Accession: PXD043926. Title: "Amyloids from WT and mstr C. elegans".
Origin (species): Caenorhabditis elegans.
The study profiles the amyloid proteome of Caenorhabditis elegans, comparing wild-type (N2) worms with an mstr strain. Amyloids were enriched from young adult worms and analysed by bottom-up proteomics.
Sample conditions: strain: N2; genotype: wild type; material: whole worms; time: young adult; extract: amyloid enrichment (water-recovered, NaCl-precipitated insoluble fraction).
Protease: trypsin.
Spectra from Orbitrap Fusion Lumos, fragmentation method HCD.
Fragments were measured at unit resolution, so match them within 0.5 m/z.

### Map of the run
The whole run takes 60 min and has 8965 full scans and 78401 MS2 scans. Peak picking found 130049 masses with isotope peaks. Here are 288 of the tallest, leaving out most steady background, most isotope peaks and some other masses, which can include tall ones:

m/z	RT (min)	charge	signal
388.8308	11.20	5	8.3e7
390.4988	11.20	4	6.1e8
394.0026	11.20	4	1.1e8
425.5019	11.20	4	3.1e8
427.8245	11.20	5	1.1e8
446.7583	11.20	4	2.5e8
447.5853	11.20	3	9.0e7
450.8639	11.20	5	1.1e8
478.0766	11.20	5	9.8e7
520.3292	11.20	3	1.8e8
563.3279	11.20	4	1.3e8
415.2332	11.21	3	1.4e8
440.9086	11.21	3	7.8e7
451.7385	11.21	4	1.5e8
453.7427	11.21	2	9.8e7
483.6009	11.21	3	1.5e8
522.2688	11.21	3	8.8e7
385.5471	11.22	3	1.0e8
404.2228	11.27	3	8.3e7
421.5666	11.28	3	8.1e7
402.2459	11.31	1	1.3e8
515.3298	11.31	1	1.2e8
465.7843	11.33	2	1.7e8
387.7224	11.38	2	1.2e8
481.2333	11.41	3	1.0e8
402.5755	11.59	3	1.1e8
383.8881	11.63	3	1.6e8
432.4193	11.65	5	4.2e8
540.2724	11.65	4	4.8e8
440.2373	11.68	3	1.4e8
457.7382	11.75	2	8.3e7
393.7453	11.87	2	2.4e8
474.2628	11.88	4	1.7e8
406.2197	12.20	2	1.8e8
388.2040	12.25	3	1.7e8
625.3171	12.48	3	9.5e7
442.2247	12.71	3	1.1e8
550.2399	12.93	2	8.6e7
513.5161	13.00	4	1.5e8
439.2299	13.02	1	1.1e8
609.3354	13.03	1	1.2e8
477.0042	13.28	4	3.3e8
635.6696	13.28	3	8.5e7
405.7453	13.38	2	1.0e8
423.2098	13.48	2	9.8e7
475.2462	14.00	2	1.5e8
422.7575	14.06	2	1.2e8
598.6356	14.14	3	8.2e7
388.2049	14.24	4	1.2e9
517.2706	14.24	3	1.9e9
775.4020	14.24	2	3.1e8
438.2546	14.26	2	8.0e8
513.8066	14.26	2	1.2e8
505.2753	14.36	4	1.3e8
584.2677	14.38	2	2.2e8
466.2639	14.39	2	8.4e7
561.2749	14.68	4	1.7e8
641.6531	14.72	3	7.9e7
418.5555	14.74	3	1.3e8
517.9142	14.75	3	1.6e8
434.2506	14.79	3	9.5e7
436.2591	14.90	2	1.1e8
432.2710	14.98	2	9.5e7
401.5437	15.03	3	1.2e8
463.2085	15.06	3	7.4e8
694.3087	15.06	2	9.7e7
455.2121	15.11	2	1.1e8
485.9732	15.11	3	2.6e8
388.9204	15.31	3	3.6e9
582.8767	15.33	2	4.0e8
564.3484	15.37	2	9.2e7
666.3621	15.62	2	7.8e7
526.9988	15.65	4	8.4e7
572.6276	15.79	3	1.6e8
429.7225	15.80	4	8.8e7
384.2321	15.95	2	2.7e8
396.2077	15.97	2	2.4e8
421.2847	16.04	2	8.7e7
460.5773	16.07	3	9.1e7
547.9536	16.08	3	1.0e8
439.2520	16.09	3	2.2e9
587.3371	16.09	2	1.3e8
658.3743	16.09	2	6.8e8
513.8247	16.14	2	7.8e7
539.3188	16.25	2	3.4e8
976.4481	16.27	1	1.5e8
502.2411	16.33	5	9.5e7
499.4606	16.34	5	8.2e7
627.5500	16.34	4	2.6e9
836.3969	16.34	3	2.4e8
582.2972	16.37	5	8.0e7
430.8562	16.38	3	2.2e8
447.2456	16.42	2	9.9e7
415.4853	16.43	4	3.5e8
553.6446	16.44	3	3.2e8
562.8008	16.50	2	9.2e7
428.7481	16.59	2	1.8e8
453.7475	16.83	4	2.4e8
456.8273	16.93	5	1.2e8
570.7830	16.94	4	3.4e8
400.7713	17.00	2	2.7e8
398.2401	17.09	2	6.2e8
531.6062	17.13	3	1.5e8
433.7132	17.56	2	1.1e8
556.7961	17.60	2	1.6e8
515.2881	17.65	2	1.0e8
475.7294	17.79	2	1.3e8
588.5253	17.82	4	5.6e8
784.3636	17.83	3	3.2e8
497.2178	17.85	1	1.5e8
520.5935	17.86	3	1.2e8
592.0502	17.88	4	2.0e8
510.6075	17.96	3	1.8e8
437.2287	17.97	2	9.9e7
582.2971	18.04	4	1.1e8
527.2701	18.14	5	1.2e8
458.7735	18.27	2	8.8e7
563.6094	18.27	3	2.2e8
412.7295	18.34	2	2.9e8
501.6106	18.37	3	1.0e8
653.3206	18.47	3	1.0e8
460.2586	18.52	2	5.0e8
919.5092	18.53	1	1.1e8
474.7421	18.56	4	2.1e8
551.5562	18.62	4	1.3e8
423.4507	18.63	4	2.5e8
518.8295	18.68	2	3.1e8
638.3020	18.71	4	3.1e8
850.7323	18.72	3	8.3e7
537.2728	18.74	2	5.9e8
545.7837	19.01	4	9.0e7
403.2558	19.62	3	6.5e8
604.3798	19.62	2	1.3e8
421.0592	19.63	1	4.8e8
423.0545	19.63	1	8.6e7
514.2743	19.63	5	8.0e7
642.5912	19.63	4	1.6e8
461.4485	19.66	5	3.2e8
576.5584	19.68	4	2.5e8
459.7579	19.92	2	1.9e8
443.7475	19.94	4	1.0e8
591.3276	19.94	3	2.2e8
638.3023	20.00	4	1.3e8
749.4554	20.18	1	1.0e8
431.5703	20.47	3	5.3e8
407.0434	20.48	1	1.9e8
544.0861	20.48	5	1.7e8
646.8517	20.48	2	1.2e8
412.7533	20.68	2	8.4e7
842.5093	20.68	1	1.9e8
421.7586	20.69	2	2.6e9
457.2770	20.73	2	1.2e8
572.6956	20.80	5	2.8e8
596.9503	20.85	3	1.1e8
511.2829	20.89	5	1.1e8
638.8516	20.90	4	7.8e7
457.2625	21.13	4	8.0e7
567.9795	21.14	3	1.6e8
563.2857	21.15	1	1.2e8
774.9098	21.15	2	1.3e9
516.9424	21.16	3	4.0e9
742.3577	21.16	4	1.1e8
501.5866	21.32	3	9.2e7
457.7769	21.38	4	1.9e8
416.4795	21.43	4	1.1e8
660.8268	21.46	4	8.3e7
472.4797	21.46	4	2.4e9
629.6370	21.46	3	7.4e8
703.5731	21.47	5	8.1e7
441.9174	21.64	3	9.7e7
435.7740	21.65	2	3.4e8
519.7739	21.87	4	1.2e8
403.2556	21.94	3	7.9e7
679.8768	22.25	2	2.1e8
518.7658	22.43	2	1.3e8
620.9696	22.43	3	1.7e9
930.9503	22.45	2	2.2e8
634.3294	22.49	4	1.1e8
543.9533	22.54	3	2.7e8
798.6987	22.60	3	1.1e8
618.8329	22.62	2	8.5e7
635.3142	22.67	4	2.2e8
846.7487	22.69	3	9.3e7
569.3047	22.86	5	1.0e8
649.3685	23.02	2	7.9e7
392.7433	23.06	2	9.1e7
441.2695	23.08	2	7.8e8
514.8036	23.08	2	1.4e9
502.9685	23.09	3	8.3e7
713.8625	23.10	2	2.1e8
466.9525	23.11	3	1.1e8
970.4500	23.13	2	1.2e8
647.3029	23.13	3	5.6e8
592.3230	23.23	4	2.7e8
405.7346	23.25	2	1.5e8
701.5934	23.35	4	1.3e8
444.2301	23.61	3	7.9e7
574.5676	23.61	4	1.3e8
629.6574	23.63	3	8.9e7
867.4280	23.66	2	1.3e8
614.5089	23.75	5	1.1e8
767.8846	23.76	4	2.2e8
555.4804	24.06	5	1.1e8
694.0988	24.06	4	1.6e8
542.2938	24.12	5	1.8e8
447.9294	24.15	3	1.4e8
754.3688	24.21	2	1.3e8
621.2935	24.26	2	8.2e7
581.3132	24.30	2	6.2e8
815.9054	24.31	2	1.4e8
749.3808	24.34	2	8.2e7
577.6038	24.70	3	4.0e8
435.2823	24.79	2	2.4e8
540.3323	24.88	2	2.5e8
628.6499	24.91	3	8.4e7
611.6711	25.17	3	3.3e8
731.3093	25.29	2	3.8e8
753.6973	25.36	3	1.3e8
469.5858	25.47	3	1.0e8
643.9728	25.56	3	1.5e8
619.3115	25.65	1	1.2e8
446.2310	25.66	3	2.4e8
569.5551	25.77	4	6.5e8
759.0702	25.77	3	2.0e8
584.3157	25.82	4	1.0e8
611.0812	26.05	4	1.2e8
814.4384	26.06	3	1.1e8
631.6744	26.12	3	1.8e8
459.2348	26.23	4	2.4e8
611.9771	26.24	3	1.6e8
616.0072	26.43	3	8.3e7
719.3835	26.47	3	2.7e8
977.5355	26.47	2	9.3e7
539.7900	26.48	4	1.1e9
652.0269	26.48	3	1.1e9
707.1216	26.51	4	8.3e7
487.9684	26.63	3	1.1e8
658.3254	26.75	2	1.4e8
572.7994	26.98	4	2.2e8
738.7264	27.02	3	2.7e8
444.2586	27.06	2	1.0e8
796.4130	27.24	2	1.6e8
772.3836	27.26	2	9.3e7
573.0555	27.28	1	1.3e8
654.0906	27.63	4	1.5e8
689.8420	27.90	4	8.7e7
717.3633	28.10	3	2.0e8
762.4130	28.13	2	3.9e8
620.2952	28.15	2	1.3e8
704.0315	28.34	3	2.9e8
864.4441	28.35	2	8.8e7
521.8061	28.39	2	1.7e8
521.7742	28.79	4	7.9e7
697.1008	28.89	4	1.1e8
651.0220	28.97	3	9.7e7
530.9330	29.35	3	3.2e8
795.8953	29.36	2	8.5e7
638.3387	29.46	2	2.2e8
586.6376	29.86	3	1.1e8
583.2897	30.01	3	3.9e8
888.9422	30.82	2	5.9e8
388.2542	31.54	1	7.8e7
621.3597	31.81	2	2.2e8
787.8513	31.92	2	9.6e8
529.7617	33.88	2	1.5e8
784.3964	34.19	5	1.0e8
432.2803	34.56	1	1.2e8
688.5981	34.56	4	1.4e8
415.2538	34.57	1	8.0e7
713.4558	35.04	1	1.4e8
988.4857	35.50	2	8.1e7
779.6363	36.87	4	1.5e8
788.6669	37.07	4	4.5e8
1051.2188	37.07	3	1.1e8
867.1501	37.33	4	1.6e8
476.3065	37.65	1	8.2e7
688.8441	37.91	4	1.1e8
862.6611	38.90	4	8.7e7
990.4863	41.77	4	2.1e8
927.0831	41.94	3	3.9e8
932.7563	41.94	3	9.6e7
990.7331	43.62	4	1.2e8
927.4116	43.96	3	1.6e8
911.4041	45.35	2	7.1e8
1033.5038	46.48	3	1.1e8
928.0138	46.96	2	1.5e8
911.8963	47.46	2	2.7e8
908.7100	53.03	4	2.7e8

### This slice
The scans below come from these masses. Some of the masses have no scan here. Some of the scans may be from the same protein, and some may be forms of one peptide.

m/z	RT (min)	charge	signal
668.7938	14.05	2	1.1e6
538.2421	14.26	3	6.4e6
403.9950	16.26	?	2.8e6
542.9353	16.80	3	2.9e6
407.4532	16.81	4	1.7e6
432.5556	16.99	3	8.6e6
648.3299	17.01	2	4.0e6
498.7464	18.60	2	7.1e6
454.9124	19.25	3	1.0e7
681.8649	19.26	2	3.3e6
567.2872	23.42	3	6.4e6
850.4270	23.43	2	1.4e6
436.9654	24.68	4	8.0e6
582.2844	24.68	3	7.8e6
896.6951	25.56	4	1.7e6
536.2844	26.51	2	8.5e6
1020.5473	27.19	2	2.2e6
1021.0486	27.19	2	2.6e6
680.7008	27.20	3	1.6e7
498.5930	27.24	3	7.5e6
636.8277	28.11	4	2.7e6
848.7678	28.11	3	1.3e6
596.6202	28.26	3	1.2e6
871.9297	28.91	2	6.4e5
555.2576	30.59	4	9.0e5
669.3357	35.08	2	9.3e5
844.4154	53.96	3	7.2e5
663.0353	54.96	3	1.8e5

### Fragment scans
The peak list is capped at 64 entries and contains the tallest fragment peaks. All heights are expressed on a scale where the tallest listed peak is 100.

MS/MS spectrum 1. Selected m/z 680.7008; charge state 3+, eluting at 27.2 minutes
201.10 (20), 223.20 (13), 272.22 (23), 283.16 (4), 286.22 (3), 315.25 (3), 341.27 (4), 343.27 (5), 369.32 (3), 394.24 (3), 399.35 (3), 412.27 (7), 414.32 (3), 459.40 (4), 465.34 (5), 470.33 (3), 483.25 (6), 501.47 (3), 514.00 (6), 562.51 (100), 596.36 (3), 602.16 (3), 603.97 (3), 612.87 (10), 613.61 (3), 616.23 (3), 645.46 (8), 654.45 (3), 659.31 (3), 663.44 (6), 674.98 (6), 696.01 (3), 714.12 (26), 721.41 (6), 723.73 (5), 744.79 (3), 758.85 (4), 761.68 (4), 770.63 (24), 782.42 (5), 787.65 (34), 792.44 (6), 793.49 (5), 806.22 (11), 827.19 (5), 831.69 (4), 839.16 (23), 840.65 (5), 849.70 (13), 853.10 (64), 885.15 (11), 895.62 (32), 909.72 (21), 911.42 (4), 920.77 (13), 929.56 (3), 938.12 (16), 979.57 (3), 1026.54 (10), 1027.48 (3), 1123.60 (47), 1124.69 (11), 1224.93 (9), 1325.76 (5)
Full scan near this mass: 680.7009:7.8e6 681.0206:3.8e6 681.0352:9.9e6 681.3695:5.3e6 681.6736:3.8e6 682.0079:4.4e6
Candidate peptides: {"SLAASALTTTPPFHSVGVQR": "99%"}
Source protein: Uncharacterized protein (C18B2.3, Q18074)
Ion assignments: 201.10 is b2, 272.22 is b3, 286.22 is y2-NH3, 315.25 is a4, 343.27 is b4, 412.27 is b5-H2O, 465.34 is y8 2+, 483.25 is b6-H2O, 562.51 is y10 2+, 596.36 is b7-H2O, 612.87 is y11 2+, 645.46 is y6, 663.44 is y12 2+, 714.12 is y13 2+, 770.63 is y14 2+, 782.42 is y7, 806.22 is y15 2+, 849.70 is y16 2+, 885.15 is y17 2+, 920.77 is y18 2+, 929.56 is y8, 1026.54 is y9, 1027.48 is y9 isotope, 1123.60 is y10, 1124.69 is y10 isotope, 1325.76 is y12

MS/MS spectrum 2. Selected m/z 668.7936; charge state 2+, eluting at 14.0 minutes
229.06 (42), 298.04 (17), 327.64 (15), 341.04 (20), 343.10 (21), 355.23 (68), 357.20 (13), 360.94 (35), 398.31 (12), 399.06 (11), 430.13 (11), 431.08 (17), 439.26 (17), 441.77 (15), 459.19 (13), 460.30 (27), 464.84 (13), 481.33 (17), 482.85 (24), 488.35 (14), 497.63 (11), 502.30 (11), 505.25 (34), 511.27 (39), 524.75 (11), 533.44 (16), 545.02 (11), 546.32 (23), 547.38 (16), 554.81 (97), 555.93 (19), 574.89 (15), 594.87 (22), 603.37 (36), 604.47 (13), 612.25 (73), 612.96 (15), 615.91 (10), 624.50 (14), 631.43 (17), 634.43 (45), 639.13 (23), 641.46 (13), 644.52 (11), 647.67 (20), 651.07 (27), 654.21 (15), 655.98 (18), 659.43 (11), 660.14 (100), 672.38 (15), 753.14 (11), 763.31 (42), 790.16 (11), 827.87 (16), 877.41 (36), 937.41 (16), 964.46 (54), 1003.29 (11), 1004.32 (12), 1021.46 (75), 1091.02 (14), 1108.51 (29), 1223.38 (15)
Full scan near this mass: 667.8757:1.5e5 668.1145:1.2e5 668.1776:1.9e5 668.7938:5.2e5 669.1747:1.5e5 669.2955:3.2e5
Candidate peptides: {"[+42.0106]-ADSGSNEEAMKR": "99%"}
Source protein: Sodium-dependent transporter snf-5 (snf-5, G5EBM5)
Ion assignments: 229.06 is b2, 298.04 is b3-H2O, 439.26 is y7 2+, 460.30 is b5, 482.85 is y8 2+, 505.25 is y4, 511.27 is y9 2+, 554.81 is y10 2+, 612.25 is y11 2+, 634.43 is y5, 660.14 is precursor-H2O 2+, 763.31 is y6, 877.41 is y7, 964.46 is y8, 1021.46 is y9, 1108.51 is y10, 1223.38 is y11

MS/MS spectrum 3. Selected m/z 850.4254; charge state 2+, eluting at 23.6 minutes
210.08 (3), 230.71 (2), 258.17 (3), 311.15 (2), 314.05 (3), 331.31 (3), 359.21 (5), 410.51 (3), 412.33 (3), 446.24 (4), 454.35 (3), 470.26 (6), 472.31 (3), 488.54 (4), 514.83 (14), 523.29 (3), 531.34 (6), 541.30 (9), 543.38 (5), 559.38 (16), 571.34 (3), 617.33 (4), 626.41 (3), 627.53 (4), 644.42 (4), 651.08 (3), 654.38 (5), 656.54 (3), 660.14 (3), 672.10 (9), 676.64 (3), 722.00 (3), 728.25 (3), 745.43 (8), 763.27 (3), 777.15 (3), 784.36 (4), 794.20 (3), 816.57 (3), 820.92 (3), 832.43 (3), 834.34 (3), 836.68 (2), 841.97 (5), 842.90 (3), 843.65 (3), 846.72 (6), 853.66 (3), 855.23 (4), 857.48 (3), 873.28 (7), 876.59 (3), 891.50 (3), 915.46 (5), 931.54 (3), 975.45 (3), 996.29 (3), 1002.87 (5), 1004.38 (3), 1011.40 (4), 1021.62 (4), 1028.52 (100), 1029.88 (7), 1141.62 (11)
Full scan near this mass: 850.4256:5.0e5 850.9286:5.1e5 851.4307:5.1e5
Candidate peptides: {"AETSGLIPPYQMKQH": "99%"}
Source protein: Cytochrome b-c1 complex subunit 7 (CELE_T02H6.11, Q9N5E4)
Ion assignments: 412.33 is y3, 446.24 is b5, 514.83 is y8 2+, 531.34 is a6, 541.30 is b6-H2O, 543.38 is y4, 559.38 is b6, 672.10 is b7, 834.34 is y6, 931.54 is y7, 1028.52 is y8, 1141.62 is y9

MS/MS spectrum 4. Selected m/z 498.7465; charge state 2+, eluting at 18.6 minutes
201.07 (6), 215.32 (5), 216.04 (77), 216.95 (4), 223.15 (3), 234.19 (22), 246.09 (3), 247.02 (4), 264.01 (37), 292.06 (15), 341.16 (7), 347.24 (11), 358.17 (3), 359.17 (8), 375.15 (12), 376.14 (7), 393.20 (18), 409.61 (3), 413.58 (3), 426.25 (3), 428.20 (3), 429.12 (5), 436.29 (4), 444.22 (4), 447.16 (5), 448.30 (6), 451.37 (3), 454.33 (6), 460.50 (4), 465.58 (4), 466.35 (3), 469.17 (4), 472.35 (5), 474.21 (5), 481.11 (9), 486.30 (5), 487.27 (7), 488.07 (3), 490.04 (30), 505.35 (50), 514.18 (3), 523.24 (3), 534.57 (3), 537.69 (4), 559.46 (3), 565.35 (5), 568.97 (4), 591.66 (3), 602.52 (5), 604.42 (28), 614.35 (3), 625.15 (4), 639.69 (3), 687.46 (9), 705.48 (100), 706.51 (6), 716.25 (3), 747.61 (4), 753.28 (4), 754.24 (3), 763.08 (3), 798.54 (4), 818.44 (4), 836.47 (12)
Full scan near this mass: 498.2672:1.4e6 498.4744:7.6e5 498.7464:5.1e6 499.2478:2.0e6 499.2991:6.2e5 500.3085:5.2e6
Candidate peptides: {"C[+57.0215]MTVGTLSK": "99%"}
Source protein: Uncharacterized protein (C18B2.3, Q18074)
Ion assignments: 234.19 is y2, 264.01 is a2, 292.06 is b2, 347.24 is y3, 375.15 is b3-H2O, 393.20 is b3, 448.30 is y4, 474.21 is b4-H2O, 490.04 is precursor-H2O 2+, 505.35 is y5, 604.42 is y6, 687.46 is y7-H2O, 705.48 is y7, 706.51 is y7 isotope, 818.44 is y8-H2O, 836.47 is y8

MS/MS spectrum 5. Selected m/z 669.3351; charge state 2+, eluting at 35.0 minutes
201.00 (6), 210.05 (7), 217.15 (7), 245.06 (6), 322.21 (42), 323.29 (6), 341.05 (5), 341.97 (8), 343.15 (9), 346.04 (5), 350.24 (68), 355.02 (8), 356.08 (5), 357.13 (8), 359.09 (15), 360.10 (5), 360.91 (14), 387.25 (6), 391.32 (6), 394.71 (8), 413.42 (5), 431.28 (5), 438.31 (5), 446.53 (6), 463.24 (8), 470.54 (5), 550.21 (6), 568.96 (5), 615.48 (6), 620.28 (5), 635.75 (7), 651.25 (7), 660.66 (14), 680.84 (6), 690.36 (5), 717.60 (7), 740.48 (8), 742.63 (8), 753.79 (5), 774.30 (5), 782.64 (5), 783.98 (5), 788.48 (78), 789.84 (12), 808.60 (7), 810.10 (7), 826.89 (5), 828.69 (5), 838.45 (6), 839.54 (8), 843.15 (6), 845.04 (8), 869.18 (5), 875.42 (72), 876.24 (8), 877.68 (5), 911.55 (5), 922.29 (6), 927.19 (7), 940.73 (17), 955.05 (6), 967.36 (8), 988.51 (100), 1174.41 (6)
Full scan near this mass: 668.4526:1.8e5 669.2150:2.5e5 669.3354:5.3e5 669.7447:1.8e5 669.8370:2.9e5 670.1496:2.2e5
Candidate peptides: {"YWLSPATWASR": "99%"}
Source protein: Uncharacterized protein (C18B2.3, Q18074)
Ion assignments: 245.06 is y2-NH3, 322.21 is a2, 350.24 is b2, 394.71 is y7 2+, 438.31 is y8 2+, 463.24 is b3, 550.21 is b4, 620.28 is y5, 660.66 is precursor-H2O 2+, 690.36 is a6, 788.48 is y7, 875.42 is y8, 876.24 is y8 isotope, 988.51 is y9

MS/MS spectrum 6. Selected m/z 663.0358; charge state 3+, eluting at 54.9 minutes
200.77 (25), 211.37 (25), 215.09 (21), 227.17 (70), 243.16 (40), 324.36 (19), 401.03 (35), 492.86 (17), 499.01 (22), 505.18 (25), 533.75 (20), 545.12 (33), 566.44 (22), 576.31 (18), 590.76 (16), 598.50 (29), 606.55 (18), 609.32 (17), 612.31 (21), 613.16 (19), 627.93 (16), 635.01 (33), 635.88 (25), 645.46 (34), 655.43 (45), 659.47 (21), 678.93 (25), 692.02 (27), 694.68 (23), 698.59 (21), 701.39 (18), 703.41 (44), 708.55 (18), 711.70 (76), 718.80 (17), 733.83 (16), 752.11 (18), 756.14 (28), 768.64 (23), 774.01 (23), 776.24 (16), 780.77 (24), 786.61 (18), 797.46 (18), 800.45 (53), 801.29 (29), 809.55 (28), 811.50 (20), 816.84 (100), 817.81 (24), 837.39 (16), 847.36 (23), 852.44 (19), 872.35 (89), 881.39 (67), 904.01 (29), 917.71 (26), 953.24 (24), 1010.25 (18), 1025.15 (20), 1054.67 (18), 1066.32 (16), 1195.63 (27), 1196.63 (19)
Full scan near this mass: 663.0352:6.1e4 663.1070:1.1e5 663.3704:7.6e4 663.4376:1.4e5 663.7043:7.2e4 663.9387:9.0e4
Candidate peptides: {"LIEPILIELFDDKSWR": "90%"}
Source protein: Probable serine/threonine-protein phosphatase PP2A regulatory subunit (paa-1, Q09543)
Ion assignments: 227.17 is b2, 533.75 is y8 2+, 545.12 is y13 3+, 566.44 is b5, 576.31 is y4, 598.50 is y9 2+, 711.70 is y11 2+, 816.84 is y13 2+, 881.39 is y14 2+, 1195.63 is y9, 1196.63 is y9 isotope

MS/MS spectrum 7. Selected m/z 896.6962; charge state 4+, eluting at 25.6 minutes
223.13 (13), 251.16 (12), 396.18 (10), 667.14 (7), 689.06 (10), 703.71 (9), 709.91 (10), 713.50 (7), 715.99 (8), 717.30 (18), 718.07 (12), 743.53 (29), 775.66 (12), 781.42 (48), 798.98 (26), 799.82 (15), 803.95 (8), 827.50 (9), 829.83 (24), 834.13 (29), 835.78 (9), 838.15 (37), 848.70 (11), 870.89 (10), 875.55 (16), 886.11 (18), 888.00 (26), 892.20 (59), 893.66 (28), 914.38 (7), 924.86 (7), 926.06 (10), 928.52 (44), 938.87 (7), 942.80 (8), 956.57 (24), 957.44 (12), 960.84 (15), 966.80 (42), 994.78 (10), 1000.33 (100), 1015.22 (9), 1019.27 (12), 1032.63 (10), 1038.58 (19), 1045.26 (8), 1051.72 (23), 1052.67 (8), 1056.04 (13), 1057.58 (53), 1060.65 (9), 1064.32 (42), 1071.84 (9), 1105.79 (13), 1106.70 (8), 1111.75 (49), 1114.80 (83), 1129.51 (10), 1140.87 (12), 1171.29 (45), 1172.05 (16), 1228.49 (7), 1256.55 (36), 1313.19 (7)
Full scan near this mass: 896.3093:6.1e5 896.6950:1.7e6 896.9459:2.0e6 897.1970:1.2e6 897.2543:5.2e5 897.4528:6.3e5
Candidate peptides: {"YSYGNTDTGLGILTQSESVYGHHSGIRDIGTKR via the M+1 peak": "98%"}
Source protein: Uncharacterized protein (C18B2.3, Q18074)
Ion assignments: 223.13 is a2, 251.16 is b2, 396.18 is b3-H2O, 667.14 is y18 3+, 709.91 is y19 3+, 743.53 is y20 3+, 781.42 is y21 3+, 798.98 is y14 2+, 827.50 is y7-H2O or b16-H2O 2+, 838.15 is y23 3+, 848.70 is y15 2+, 928.52 is y26 3+, 956.57 is y17 2+, 966.80 is y27 3+, 1000.33 is y18 2+ or y28 3+, 1038.58 is y29 3+, 1057.58 is y30 3+, 1060.65 is b30 3+, 1064.32 is y19 2+, 1111.75 is y31 3+, 1114.80 is y20 2+, 1129.51 is b11, 1140.87 is y32 3+, 1171.29 is y21 2+, 1256.55 is y23 2+

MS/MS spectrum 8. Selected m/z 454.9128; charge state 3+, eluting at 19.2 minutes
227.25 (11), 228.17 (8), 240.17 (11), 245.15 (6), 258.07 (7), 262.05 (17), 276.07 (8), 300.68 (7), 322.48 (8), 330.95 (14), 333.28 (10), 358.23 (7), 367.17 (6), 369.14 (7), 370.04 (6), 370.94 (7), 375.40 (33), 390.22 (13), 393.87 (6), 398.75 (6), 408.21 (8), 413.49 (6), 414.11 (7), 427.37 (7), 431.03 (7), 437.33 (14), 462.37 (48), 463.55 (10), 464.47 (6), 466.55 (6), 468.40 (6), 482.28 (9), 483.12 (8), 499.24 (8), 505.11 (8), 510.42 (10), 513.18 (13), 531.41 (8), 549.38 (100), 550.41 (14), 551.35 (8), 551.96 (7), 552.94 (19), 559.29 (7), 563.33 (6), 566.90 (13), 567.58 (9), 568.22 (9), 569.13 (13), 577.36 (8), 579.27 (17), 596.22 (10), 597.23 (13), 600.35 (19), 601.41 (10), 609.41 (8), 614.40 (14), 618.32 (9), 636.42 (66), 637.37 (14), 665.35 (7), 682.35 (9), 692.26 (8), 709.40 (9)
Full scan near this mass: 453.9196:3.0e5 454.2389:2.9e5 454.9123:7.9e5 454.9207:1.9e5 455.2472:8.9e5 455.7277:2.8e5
Candidate peptides: {"EKELNLSSSLSR": "99%"}
Source protein: Uncharacterized protein (C18B2.3, Q18074)
Ion assignments: 240.17 is b2-H2O, 358.23 is y3-NH3, 375.40 is y3 or y7 2+, 462.37 is y4, 463.55 is y4 isotope, 531.41 is y5-H2O, 549.38 is y5, 550.41 is y5 isotope, 614.40 is b5, 636.42 is y6, 637.37 is y6 isotope

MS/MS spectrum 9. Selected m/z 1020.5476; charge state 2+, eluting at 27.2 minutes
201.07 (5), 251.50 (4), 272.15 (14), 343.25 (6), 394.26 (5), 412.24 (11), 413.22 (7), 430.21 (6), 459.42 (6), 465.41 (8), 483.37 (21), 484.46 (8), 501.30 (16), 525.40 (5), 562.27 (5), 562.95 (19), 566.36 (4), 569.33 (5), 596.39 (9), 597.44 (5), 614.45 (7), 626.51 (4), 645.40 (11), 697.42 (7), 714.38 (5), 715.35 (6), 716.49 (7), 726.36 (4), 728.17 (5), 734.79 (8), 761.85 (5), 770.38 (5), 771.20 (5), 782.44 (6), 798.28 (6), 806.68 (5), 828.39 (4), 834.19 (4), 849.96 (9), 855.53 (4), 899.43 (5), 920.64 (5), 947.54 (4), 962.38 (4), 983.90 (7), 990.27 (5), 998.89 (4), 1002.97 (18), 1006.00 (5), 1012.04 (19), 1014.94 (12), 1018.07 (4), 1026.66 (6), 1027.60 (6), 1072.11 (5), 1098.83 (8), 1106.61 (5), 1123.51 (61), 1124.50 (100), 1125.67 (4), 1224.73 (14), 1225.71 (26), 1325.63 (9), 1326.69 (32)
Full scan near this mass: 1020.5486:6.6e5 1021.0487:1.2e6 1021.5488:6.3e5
Same neutral mass as scan 1, at another charge and at about the same time. The peaks in common include that scan's b3, b4, y6, y7, y9, y10, y12 and y18 2+.
Candidate peptides: {"SLAASALTTTPPFHSVGVQR": "99%"}
Source protein: Uncharacterized protein (C18B2.3, Q18074)
Ion assignments: 201.07 is b2, 272.15 is b3, 343.25 is b4, 412.24 is b5-H2O, 430.21 is b5, 459.42 is y4, 483.37 is b6-H2O, 484.46 is b6-H2O isotope, 501.30 is b6, 596.39 is b7-H2O, 614.45 is b7, 645.40 is y6, 697.42 is b8-H2O, 715.35 is b8, 782.44 is y7, 899.43 is b10-H2O, 920.64 is y18 2+, 1026.66 is y9, 1106.61 is y10-NH3, 1123.51 is y10, 1224.73 is y11, 1325.63 is y12

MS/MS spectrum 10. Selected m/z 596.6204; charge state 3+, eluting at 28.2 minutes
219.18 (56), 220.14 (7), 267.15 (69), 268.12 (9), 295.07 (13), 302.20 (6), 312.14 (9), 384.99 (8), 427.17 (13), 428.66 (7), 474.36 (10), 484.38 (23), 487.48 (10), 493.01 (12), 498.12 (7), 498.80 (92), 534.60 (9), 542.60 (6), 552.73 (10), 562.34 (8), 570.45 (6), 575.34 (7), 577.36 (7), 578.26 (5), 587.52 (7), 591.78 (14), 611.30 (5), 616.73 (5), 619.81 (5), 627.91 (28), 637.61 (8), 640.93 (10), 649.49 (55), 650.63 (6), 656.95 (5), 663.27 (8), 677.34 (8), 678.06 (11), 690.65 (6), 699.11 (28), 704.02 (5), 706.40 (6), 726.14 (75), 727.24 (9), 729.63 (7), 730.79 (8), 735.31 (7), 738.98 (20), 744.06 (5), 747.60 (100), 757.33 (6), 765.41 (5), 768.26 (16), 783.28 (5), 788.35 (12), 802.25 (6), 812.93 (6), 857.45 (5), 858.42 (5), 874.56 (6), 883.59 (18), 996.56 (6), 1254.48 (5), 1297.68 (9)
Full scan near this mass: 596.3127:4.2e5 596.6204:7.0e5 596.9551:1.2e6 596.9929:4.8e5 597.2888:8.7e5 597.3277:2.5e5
Candidate peptides: {"YMPVDDALDMYK[+43.0058]KR": "50%", "YMPVDDALDMYKK[+43.0058]R": "40%"}
The peaks do not settle the modification site.
Source protein: Uncharacterized protein (C18B2.3, Q18074)
Ion assignments, assuming the first: 267.15 is a2, 295.07 is b2, 474.36 is y3, 498.80 is y7 2+ or y12 3+, 534.60 is y8 2+, 591.78 is y9 2+, 637.61 is y4, 649.49 is y10 2+, 699.11 is y11 2+, 747.60 is y12 2+, 768.26 is y5, 812.93 is y13 2+, 883.59 is y6, 996.56 is y7, 1297.68 is y10

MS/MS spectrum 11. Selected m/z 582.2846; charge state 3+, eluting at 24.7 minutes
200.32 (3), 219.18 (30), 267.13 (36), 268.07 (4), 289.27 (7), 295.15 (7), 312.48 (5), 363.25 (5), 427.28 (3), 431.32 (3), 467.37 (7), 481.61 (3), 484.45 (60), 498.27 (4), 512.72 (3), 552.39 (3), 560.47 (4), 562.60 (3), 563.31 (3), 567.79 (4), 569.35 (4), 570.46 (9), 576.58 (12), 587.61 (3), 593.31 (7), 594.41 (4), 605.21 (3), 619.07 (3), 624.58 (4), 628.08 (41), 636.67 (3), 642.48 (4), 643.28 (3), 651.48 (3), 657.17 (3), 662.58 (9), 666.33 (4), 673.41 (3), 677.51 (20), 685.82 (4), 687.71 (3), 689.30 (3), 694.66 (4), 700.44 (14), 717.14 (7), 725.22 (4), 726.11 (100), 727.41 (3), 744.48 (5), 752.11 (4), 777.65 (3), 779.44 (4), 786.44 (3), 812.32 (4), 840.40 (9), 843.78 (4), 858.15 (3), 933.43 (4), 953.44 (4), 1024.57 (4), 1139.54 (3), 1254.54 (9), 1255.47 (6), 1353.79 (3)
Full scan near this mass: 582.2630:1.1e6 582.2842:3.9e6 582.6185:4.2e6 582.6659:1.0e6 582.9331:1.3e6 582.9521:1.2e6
Candidate peptides: {"YMPVDDALDMYKKR": "99%"}
Source protein: Uncharacterized protein (C18B2.3, Q18074)
Ion assignments: 267.13 is a2, 295.15 is b2, 431.32 is y3, 484.45 is y12 3+, 512.72 is y8 2+, 570.46 is y9 2+, 628.08 is y10 2+, 677.51 is y11 2+, 726.11 is y12 2+, 840.40 is y6, 953.44 is y7, 1024.57 is y8, 1139.54 is y9, 1254.54 is y10, 1255.47 is y10 isotope, 1353.79 is y11

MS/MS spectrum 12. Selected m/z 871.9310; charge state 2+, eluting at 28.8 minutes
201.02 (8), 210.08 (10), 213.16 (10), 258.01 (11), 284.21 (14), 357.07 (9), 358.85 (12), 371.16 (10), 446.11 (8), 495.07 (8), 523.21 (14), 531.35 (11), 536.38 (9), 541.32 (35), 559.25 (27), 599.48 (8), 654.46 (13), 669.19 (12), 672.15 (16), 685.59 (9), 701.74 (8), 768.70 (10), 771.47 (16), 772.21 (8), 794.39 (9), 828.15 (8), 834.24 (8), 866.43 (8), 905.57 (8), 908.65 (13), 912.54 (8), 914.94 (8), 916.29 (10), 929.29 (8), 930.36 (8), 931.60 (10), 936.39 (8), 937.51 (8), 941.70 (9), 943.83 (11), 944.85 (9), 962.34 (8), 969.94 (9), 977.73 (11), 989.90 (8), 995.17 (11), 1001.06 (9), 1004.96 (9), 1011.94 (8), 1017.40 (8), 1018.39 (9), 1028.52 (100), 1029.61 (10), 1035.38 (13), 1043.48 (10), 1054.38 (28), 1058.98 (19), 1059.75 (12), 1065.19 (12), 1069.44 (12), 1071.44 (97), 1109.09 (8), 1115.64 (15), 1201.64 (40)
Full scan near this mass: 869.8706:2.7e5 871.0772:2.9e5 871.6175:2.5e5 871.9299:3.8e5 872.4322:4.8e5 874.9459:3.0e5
Against scan 3, this peptide measures about 43.01 Da heavier. Shared peaks include that scan's b5, b6 and b7. Shifted by that mass, divided by the ion's charge: scan 3's y8 to 1071.44, y8 2+ to 536.38.
Candidate peptides: {"AETSGLIPPYQMK[+43.0058]QH": "60%"}
Source protein: Cytochrome b-c1 complex subunit 7 (CELE_T02H6.11, Q9N5E4), if the peptide is right
Ion assignments: 201.02 is b2, 284.21 is y2 or b3-H2O, 371.16 is b4-H2O, 446.11 is b5, 531.35 is a6, 536.38 is y8 2+, 541.32 is b6-H2O, 559.25 is b6, 654.46 is b7-H2O, 672.15 is b7, 866.43 is b9, 1071.44 is y8

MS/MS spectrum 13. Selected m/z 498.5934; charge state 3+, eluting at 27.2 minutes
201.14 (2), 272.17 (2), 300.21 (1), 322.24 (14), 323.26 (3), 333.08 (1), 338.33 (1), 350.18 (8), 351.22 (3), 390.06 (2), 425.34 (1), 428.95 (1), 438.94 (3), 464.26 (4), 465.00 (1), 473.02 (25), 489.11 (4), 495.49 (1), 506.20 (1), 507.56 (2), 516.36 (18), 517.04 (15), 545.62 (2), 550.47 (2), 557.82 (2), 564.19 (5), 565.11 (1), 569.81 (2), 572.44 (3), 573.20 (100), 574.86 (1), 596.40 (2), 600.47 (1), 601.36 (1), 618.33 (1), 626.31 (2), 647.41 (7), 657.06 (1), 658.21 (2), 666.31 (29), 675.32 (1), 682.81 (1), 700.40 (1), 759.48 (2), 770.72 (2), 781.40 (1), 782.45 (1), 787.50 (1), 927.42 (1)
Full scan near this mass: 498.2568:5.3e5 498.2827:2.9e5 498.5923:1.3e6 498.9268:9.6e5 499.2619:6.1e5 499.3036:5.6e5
Against scan 5, this peptide measures about 156.10 Da heavier. Shared peaks include that scan's b2. Moved by the same mass, divided by the ion's charge: scan 5's y7 2+ to 473.02 (y8 2+ here), y8 2+ to 516.36 (y9 2+ here).
Candidate peptides: {"YWLSPATWASRR": "99%"}
Source protein: Uncharacterized protein (C18B2.3, Q18074)
Ion assignments: 322.24 is a2, 350.18 is b2, 351.22 is b2 isotope, 473.02 is y8 2+, 489.11 is y4, 516.36 is y9 2+, 573.20 is y10 2+ or b10-H2O 2+, 647.41 is b5, 666.31 is y11 2+, 759.48 is y6-NH3

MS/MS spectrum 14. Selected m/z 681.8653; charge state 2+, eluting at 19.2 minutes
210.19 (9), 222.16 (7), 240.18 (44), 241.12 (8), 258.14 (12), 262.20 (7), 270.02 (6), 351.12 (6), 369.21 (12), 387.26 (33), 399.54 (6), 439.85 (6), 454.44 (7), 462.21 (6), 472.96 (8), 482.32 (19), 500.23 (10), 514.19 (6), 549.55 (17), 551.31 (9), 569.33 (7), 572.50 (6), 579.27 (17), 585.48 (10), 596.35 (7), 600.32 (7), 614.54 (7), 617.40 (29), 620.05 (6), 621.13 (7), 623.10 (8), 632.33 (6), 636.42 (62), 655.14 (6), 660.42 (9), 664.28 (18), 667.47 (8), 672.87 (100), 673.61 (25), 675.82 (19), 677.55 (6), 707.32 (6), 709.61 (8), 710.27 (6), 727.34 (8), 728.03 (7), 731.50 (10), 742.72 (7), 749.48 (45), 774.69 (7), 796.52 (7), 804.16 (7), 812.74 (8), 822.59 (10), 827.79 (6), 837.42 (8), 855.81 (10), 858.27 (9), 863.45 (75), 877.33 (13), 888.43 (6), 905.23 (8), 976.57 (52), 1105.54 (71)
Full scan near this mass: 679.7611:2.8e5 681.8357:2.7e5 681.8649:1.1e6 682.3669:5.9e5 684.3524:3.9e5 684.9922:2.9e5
Candidate peptides: {"EKELNLSSSLSR": "99%"}
Source protein: Uncharacterized protein (C18B2.3, Q18074)
Ion assignments: 240.18 is b2-H2O, 258.14 is b2, 262.20 is y2, 369.21 is b3-H2O, 387.26 is b3, 462.21 is y4, 482.32 is b4-H2O, 500.23 is b4, 551.31 is b10 2+, 596.35 is b5-H2O, 617.40 is y11 2+, 636.42 is y6, 672.87 is precursor-H2O 2+, 727.34 is b6, 731.50 is y7-H2O, 749.48 is y7, 796.52 is b7-H2O, 863.45 is y8, 976.57 is y9, 1105.54 is y10

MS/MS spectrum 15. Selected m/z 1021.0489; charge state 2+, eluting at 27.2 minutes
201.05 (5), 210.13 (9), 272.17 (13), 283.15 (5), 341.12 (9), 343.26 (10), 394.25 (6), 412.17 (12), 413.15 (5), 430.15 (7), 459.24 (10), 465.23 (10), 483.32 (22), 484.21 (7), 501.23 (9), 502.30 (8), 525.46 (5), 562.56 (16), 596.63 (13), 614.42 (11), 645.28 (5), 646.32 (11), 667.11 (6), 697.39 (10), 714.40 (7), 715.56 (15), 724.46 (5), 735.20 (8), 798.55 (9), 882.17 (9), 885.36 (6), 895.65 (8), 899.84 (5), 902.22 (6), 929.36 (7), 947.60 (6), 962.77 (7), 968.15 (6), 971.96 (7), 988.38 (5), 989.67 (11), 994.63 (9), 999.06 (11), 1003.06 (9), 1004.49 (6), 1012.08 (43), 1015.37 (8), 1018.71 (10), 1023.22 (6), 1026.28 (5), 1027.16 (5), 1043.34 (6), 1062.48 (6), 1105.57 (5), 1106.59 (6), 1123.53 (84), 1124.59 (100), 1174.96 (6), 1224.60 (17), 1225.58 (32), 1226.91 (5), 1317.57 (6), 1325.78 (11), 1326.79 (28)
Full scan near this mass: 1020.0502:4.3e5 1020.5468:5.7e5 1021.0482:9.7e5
Candidate peptides: {"SLAASALTTTPPFHSVGVQR via the M+1 peak": "99%"}
Source protein: Uncharacterized protein (C18B2.3, Q18074)
Ion assignments: 201.05 is b2, 272.17 is b3, 343.26 is b4, 412.17 is b5-H2O, 430.15 is b5, 459.24 is y4, 483.32 is b6-H2O, 484.21 is b6-H2O isotope, 501.23 is b6, 562.56 is y10 2+, 614.42 is b7, 645.28 is y6, 697.39 is b8-H2O, 715.56 is b8, 798.55 is b9-H2O, 929.36 is y8, 1105.57 is y10-H2O, 1106.59 is y10-NH3, 1123.53 is y10, 1224.60 is y11, 1325.78 is y12

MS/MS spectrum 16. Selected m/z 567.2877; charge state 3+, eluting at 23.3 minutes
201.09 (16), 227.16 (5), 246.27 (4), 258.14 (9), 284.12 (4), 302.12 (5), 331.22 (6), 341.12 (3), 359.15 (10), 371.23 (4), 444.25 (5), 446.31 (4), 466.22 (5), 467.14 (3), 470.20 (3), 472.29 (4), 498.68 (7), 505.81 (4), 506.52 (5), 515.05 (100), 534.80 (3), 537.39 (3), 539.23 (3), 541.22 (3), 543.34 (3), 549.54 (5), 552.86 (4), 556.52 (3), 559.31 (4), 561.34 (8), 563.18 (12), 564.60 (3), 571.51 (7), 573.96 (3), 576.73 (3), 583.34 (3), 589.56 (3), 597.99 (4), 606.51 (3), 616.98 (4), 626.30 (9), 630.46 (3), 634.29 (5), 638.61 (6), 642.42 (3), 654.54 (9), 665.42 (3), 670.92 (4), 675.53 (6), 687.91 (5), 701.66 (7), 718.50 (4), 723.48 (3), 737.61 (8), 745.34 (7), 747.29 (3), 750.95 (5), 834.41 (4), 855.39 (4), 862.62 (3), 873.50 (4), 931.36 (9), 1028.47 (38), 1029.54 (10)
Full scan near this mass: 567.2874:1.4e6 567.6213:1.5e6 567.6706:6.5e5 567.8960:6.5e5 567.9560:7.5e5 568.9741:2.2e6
The same neutral mass as scan 3, at another charge and at about the same time. Shared peaks include that scan's b5, b6, y4, y6, y7 and y8.
Candidate peptides: {"AETSGLIPPYQMKQH": "99%"}
Source protein: Cytochrome b-c1 complex subunit 7 (CELE_T02H6.11, Q9N5E4)
Ion assignments: 201.09 is b2, 302.12 is b3, 446.31 is b5, 466.22 is y7 2+, 515.05 is y8 2+ or b10 2+, 541.22 is b6-H2O, 543.34 is y4, 559.31 is b6, 834.41 is y6, 931.36 is y7, 1028.47 is y8

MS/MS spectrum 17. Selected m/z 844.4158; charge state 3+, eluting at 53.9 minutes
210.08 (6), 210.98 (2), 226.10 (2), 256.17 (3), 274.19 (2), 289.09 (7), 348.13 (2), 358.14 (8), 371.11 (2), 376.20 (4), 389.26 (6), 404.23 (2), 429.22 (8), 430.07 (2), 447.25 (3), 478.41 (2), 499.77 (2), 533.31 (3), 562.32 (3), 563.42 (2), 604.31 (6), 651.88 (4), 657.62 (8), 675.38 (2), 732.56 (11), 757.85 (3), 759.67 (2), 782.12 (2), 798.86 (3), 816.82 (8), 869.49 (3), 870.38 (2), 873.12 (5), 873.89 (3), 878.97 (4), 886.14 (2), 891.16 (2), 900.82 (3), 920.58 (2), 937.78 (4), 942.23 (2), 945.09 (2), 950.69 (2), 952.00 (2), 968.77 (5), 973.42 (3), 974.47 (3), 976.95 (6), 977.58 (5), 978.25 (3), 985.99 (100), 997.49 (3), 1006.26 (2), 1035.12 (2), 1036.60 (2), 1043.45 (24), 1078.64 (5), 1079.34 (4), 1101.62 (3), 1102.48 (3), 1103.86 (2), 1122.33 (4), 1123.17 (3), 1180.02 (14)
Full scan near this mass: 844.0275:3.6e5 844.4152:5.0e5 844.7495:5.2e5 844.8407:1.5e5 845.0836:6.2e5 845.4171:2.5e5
Candidate peptides: {"[+42.0106]-MDSADPQLNRFLQQLQAETQR": "99%"}
Source protein: Mitochondrial import inner membrane translocase subunit Tim8 (ddp-1, Q9N408)
Ion assignments: 289.09 is b2, 348.13 is a3, 358.14 is b3-H2O, 376.20 is b3, 404.23 is y3, 429.22 is b4-H2O, 430.07 is b4-H2O isotope, 447.25 is b4, 533.31 is y4, 562.32 is b5, 604.31 is y5, 657.62 is y16 3+, 732.56 is y6, 873.12 is y14 2+, 985.99 is y16 2+, 1043.45 is y17 2+, 1078.64 is y18 2+, 1101.62 is y9, 1180.02 is y20 2+

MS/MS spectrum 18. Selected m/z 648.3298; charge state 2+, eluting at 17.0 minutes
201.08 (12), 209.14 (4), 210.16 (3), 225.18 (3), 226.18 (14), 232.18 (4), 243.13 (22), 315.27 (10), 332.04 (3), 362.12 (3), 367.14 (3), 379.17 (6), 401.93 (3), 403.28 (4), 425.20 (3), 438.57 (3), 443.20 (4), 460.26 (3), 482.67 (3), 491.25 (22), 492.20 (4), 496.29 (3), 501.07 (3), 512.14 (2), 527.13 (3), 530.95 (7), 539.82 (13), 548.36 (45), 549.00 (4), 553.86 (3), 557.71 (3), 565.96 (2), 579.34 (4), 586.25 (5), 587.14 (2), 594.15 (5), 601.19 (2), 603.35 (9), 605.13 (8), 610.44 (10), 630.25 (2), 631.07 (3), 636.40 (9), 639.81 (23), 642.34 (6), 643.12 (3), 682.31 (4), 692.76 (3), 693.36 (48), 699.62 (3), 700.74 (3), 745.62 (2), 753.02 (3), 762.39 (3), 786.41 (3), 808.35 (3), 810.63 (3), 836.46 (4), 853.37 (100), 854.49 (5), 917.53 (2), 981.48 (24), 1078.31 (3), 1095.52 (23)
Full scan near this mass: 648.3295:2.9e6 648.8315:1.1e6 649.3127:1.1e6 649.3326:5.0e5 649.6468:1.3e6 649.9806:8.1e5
Candidate peptides: {"SINKC[+57.0215]GGSIFGR": "99%"}
Source protein: Uncharacterized protein (C18B2.3, Q18074)
Ion assignments: 201.08 is b2, 232.18 is y2, 315.27 is b3, 379.17 is y3, 425.20 is b4-H2O, 443.20 is b4, 491.25 is y9 2+, 548.36 is y10 2+, 579.34 is y5, 586.25 is b5-NH3, 587.14 is b5-NH3 isotope, 603.35 is b5, 636.40 is y6, 642.34 is b6-H2O, 693.36 is y7, 786.41 is b8-H2O, 836.46 is y8-NH3, 853.37 is y8, 854.49 is y8 isotope, 917.53 is b9, 981.48 is y9, 1095.52 is y10

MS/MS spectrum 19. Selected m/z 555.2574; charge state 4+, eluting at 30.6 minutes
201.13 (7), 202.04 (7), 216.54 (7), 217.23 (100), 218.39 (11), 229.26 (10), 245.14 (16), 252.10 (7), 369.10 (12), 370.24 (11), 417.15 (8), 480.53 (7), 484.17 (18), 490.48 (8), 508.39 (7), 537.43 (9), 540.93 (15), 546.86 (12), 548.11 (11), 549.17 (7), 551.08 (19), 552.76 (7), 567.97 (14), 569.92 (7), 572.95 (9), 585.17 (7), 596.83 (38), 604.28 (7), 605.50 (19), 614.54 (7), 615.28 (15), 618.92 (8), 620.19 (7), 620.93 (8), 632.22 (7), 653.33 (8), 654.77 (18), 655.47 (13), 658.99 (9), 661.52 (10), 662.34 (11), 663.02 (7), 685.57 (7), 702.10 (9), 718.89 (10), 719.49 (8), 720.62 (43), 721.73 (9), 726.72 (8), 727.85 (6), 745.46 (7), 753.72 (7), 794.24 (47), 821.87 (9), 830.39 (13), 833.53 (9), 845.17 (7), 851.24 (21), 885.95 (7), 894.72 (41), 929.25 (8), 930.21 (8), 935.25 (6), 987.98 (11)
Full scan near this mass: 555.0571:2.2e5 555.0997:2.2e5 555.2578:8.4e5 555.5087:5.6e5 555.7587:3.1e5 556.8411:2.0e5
Candidate peptides: {"MIDASNFMVEHLSKMN[+0.9840]GGHV": "90%"}
Source protein: Mitochondrial import inner membrane translocase subunit Tim8 (ddp-1, Q9N408)
Ion assignments: 217.23 is a2, 245.14 is b2, 369.10 is y4, 484.17 is y5, 540.93 is y10 2+, 551.08 is precursor-H2O 4+, 569.92 is b10 2+, 604.28 is a6, 605.50 is y11 2+, 615.28 is y6, 632.22 is b6, 654.77 is y12 2+, 720.62 is y13 2+, 794.24 is y14 2+, 830.39 is y8, 851.24 is y15 2+, 894.72 is y16 2+

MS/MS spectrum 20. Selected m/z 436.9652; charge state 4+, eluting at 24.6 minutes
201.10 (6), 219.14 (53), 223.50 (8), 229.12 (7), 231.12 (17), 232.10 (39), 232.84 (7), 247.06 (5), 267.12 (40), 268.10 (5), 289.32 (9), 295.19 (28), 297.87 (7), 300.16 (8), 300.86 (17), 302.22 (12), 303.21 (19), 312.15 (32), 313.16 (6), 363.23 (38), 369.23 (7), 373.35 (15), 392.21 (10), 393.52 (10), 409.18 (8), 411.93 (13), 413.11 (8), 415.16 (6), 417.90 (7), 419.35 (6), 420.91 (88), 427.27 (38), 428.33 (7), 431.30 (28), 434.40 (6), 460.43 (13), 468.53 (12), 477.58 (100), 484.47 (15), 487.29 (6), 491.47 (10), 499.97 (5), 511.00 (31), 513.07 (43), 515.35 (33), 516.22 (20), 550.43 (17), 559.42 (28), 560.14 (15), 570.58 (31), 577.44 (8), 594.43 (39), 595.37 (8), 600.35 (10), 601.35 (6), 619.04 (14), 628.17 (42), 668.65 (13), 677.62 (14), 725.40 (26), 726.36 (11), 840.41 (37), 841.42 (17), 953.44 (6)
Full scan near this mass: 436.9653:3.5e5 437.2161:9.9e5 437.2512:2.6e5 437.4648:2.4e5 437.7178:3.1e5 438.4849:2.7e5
The same neutral mass as scan 11, at another charge and at about the same time. Recurring here: that scan's y3, y6, y7, y8 2+, y9 2+, y10 2+, y11 2+ and y12 3+.
Candidate peptides: {"YMPVDDALDMYKKR": "99%"}
Source protein: Uncharacterized protein (C18B2.3, Q18074)
Ion assignments: 267.12 is a2, 295.19 is b2, 297.87 is y4 2+, 303.21 is y2, 363.23 is y5 2+, 392.21 is b3, 420.91 is y6 2+, 431.30 is y3, 477.58 is y7 2+, 484.47 is y12 3+, 511.00 is b9 2+, 513.07 is y8 2+, 570.58 is y9 2+, 594.43 is y4, 595.37 is y4 isotope, 628.17 is y10 2+, 677.62 is y11 2+, 725.40 is y5, 726.36 is y5 isotope, 840.41 is y6, 841.42 is y6 isotope, 953.44 is y7

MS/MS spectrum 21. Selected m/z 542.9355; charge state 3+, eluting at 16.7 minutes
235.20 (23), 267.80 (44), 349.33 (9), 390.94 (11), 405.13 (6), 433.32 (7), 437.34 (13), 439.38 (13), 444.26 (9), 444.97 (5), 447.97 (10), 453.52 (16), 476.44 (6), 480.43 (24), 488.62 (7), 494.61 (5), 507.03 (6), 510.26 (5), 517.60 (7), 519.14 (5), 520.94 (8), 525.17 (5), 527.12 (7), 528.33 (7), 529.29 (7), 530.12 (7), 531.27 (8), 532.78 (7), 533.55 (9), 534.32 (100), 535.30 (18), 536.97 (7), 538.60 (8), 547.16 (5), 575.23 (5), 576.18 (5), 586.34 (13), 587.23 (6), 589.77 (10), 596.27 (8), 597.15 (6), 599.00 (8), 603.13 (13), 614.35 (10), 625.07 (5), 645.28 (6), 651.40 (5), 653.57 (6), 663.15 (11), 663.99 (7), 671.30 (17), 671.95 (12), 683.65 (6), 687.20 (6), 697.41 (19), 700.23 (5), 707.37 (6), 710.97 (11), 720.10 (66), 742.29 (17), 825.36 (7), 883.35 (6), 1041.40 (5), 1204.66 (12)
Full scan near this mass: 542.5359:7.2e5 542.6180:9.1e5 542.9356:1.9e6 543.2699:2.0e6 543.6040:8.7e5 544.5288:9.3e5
Candidate peptides: {"STPHYTDKYPYVR": "99%"}
Source protein: Uncharacterized protein (C18B2.3, Q18074)
Ion assignments: 267.80 is y4 2+, 349.33 is y5 2+, 437.34 is y3, 447.97 is y10 3+, 480.43 is y11 3+, 534.32 is y4, 535.30 is y4 isotope, 586.34 is b5, 587.23 is b5 isotope, 596.27 is b10 2+, 603.13 is y9 2+, 671.30 is y10 2+, 697.41 is y5, 710.97 is y11-H2O 2+, 720.10 is y11 2+, 825.36 is y6, 1204.66 is y9

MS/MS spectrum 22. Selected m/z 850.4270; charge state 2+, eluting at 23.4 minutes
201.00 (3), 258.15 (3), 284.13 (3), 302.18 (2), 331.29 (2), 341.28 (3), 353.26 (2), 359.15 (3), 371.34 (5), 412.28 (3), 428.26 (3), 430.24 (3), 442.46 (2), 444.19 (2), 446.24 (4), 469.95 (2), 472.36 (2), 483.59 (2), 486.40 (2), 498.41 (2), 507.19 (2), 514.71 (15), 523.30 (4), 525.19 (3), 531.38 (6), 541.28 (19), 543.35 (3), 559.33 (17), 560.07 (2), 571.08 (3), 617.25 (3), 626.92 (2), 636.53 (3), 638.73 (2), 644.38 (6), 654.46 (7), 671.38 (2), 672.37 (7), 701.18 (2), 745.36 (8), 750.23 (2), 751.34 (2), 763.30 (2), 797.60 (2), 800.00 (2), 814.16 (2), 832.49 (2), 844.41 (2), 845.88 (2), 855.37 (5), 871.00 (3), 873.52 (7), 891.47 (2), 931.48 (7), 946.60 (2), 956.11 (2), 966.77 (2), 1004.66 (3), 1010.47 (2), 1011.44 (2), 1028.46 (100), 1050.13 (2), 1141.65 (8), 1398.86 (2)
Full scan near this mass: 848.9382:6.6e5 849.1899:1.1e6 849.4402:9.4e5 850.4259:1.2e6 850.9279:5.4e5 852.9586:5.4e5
The same neutral mass as scan 16, in a different charge state and at about the same time. The peaks in common include scan 16's b2, b3, b5, b6, y4, y7 and y8.
Candidate peptides: {"AETSGLIPPYQMKQH": "99%"}
Source protein: Cytochrome b-c1 complex subunit 7 (CELE_T02H6.11, Q9N5E4)
Ion assignments: 201.00 is b2, 302.18 is b3, 371.34 is b4-H2O, 412.28 is y3, 428.26 is b5-H2O, 446.24 is b5, 514.71 is y8 2+, 531.38 is a6, 541.28 is b6-H2O, 543.35 is y4, 559.33 is b6, 644.38 is a7, 671.38 is y5, 672.37 is b7, 751.34 is b8-H2O, 931.48 is y7, 1028.46 is y8, 1141.65 is y9

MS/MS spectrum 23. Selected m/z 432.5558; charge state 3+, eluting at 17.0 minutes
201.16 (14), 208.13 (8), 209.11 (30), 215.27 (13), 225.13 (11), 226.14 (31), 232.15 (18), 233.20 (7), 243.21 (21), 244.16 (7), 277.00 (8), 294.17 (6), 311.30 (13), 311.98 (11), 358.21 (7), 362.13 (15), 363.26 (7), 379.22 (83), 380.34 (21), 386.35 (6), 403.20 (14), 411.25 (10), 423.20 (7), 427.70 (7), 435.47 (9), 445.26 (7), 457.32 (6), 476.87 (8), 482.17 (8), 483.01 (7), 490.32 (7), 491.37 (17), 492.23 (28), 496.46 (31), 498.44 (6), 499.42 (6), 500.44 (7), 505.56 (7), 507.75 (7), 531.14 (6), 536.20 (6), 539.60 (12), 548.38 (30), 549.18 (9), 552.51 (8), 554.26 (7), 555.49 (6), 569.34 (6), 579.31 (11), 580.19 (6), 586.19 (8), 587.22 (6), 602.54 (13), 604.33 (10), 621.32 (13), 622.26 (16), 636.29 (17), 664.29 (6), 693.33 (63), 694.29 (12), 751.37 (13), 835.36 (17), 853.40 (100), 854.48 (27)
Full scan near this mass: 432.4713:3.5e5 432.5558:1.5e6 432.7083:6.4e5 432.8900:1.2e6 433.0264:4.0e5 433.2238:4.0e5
The same neutral mass as scan 18, at another charge and at about the same time. The peaks in common include scan 18's y2, y3, y5, y6, y7, y8, y9 2+ and y10 2+.
Candidate peptides: {"SINKC[+57.0215]GGSIFGR": "99%"}
Source protein: Uncharacterized protein (C18B2.3, Q18074)
Ion assignments: 201.16 is b2, 232.15 is y2, 379.22 is y3, 380.34 is y3 isotope, 491.37 is y9 2+, 492.23 is y4, 548.38 is y10 2+, 552.51 is b11-H2O 2+, 579.31 is y5, 636.29 is y6, 693.33 is y7, 694.29 is y7 isotope, 835.36 is y8-H2O, 853.40 is y8, 854.48 is y8 isotope

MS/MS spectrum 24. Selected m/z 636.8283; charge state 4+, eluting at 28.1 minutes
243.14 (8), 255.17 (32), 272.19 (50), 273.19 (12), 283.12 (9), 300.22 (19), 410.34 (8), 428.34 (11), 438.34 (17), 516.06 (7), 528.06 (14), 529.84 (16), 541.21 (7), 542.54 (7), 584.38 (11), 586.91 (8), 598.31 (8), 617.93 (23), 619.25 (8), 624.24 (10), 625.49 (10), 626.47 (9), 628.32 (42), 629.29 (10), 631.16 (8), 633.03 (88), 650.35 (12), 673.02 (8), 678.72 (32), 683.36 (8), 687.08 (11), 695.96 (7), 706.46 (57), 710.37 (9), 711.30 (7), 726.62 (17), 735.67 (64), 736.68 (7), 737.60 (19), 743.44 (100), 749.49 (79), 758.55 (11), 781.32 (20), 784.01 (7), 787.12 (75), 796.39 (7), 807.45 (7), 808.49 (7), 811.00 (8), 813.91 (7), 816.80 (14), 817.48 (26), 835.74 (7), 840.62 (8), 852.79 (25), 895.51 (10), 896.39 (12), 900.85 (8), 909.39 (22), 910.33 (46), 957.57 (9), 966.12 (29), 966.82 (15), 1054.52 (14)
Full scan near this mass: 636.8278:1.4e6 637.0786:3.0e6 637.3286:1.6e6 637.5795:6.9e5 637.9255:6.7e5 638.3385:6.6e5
Candidate peptides: {"WLEGKLNAYNTSLFTRPDYQK": "99%"}
Source protein: Uncharacterized protein (C18B2.3, Q18074)
Ion assignments: 272.19 is a2, 300.22 is b2, 438.34 is y3, 528.06 is y8 2+, 584.38 is y9 2+, 628.32 is y10 2+, 650.35 is y5, 678.72 is y11 2+, 706.46 is y18 3+, 710.37 is b6-NH3, 735.67 is y12 2+, 749.49 is y19 3+, 787.12 is y20 3+, 816.80 is y13 2+, 852.79 is y14 2+, 895.51 is b8-NH3, 909.39 is y15 2+, 966.12 is y16 2+, 1054.52 is y8

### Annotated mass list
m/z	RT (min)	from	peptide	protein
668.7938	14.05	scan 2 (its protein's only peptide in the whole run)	[+42.0106]-ADSGSNEEAMKR	snf-5 (rests on one peptide)
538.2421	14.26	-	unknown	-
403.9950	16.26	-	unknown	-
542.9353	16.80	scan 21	STPHYTDKYPYVR	C18B2.3
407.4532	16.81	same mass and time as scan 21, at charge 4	STPHYTDKYPYVR	C18B2.3
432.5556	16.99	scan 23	SINKC[+57.0215]GGSIFGR	C18B2.3
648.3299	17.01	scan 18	SINKC[+57.0215]GGSIFGR	C18B2.3
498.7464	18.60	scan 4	C[+57.0215]MTVGTLSK	C18B2.3
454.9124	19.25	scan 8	EKELNLSSSLSR	C18B2.3
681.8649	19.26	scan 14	EKELNLSSSLSR	C18B2.3
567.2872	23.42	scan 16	AETSGLIPPYQMKQH	Cytochrome b-c1 complex subunit 7 (Q9N5E4)
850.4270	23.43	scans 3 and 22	AETSGLIPPYQMKQH	Cytochrome b-c1 complex subunit 7 (Q9N5E4)
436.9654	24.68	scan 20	YMPVDDALDMYKKR	C18B2.3
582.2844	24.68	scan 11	YMPVDDALDMYKKR	C18B2.3
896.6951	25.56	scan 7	YSYGNTDTGLGILTQSESVYGHHSGIRDIGTKR via the M+1 peak	C18B2.3
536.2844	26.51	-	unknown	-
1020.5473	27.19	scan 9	SLAASALTTTPPFHSVGVQR	C18B2.3
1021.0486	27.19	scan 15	SLAASALTTTPPFHSVGVQR via the M+1 peak	C18B2.3
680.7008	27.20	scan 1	SLAASALTTTPPFHSVGVQR	C18B2.3
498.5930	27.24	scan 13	YWLSPATWASRR	C18B2.3
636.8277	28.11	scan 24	WLEGKLNAYNTSLFTRPDYQK	C18B2.3
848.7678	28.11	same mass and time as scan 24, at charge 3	WLEGKLNAYNTSLFTRPDYQK	C18B2.3
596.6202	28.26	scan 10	YMPVDDALDMYK[+43.0058]KR (site uncertain)	C18B2.3
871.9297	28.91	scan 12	AETSGLIPPYQMK[+43.0058]QH (uncertain)	Cytochrome b-c1 complex subunit 7 (Q9N5E4), if the peptide is right
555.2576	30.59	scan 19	MIDASNFMVEHLSKMN[+0.9840]GGHV	ddp-1
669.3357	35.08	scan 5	YWLSPATWASR	C18B2.3
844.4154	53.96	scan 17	[+42.0106]-MDSADPQLNRFLQQLQAETQR	ddp-1
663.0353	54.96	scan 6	LIEPILIELFDDKSWR	paa-1

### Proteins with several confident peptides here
- Scans 1, 4, 5, 7, 8, 9, 10, 11, 13, 14, 15, 18, 20, 21, 23 and 24: 10 peptides of Uncharacterized protein (C18B2.3, Q18074). These scans cover residues 60-158 and 173-219 of its 236 residues.
- Scans 17 and 19: 2 peptides of Mitochondrial import inner membrane translocase subunit Tim8 (ddp-1, Q9N408). These scans cover residues 1-21 and 64-83 of its 83 residues.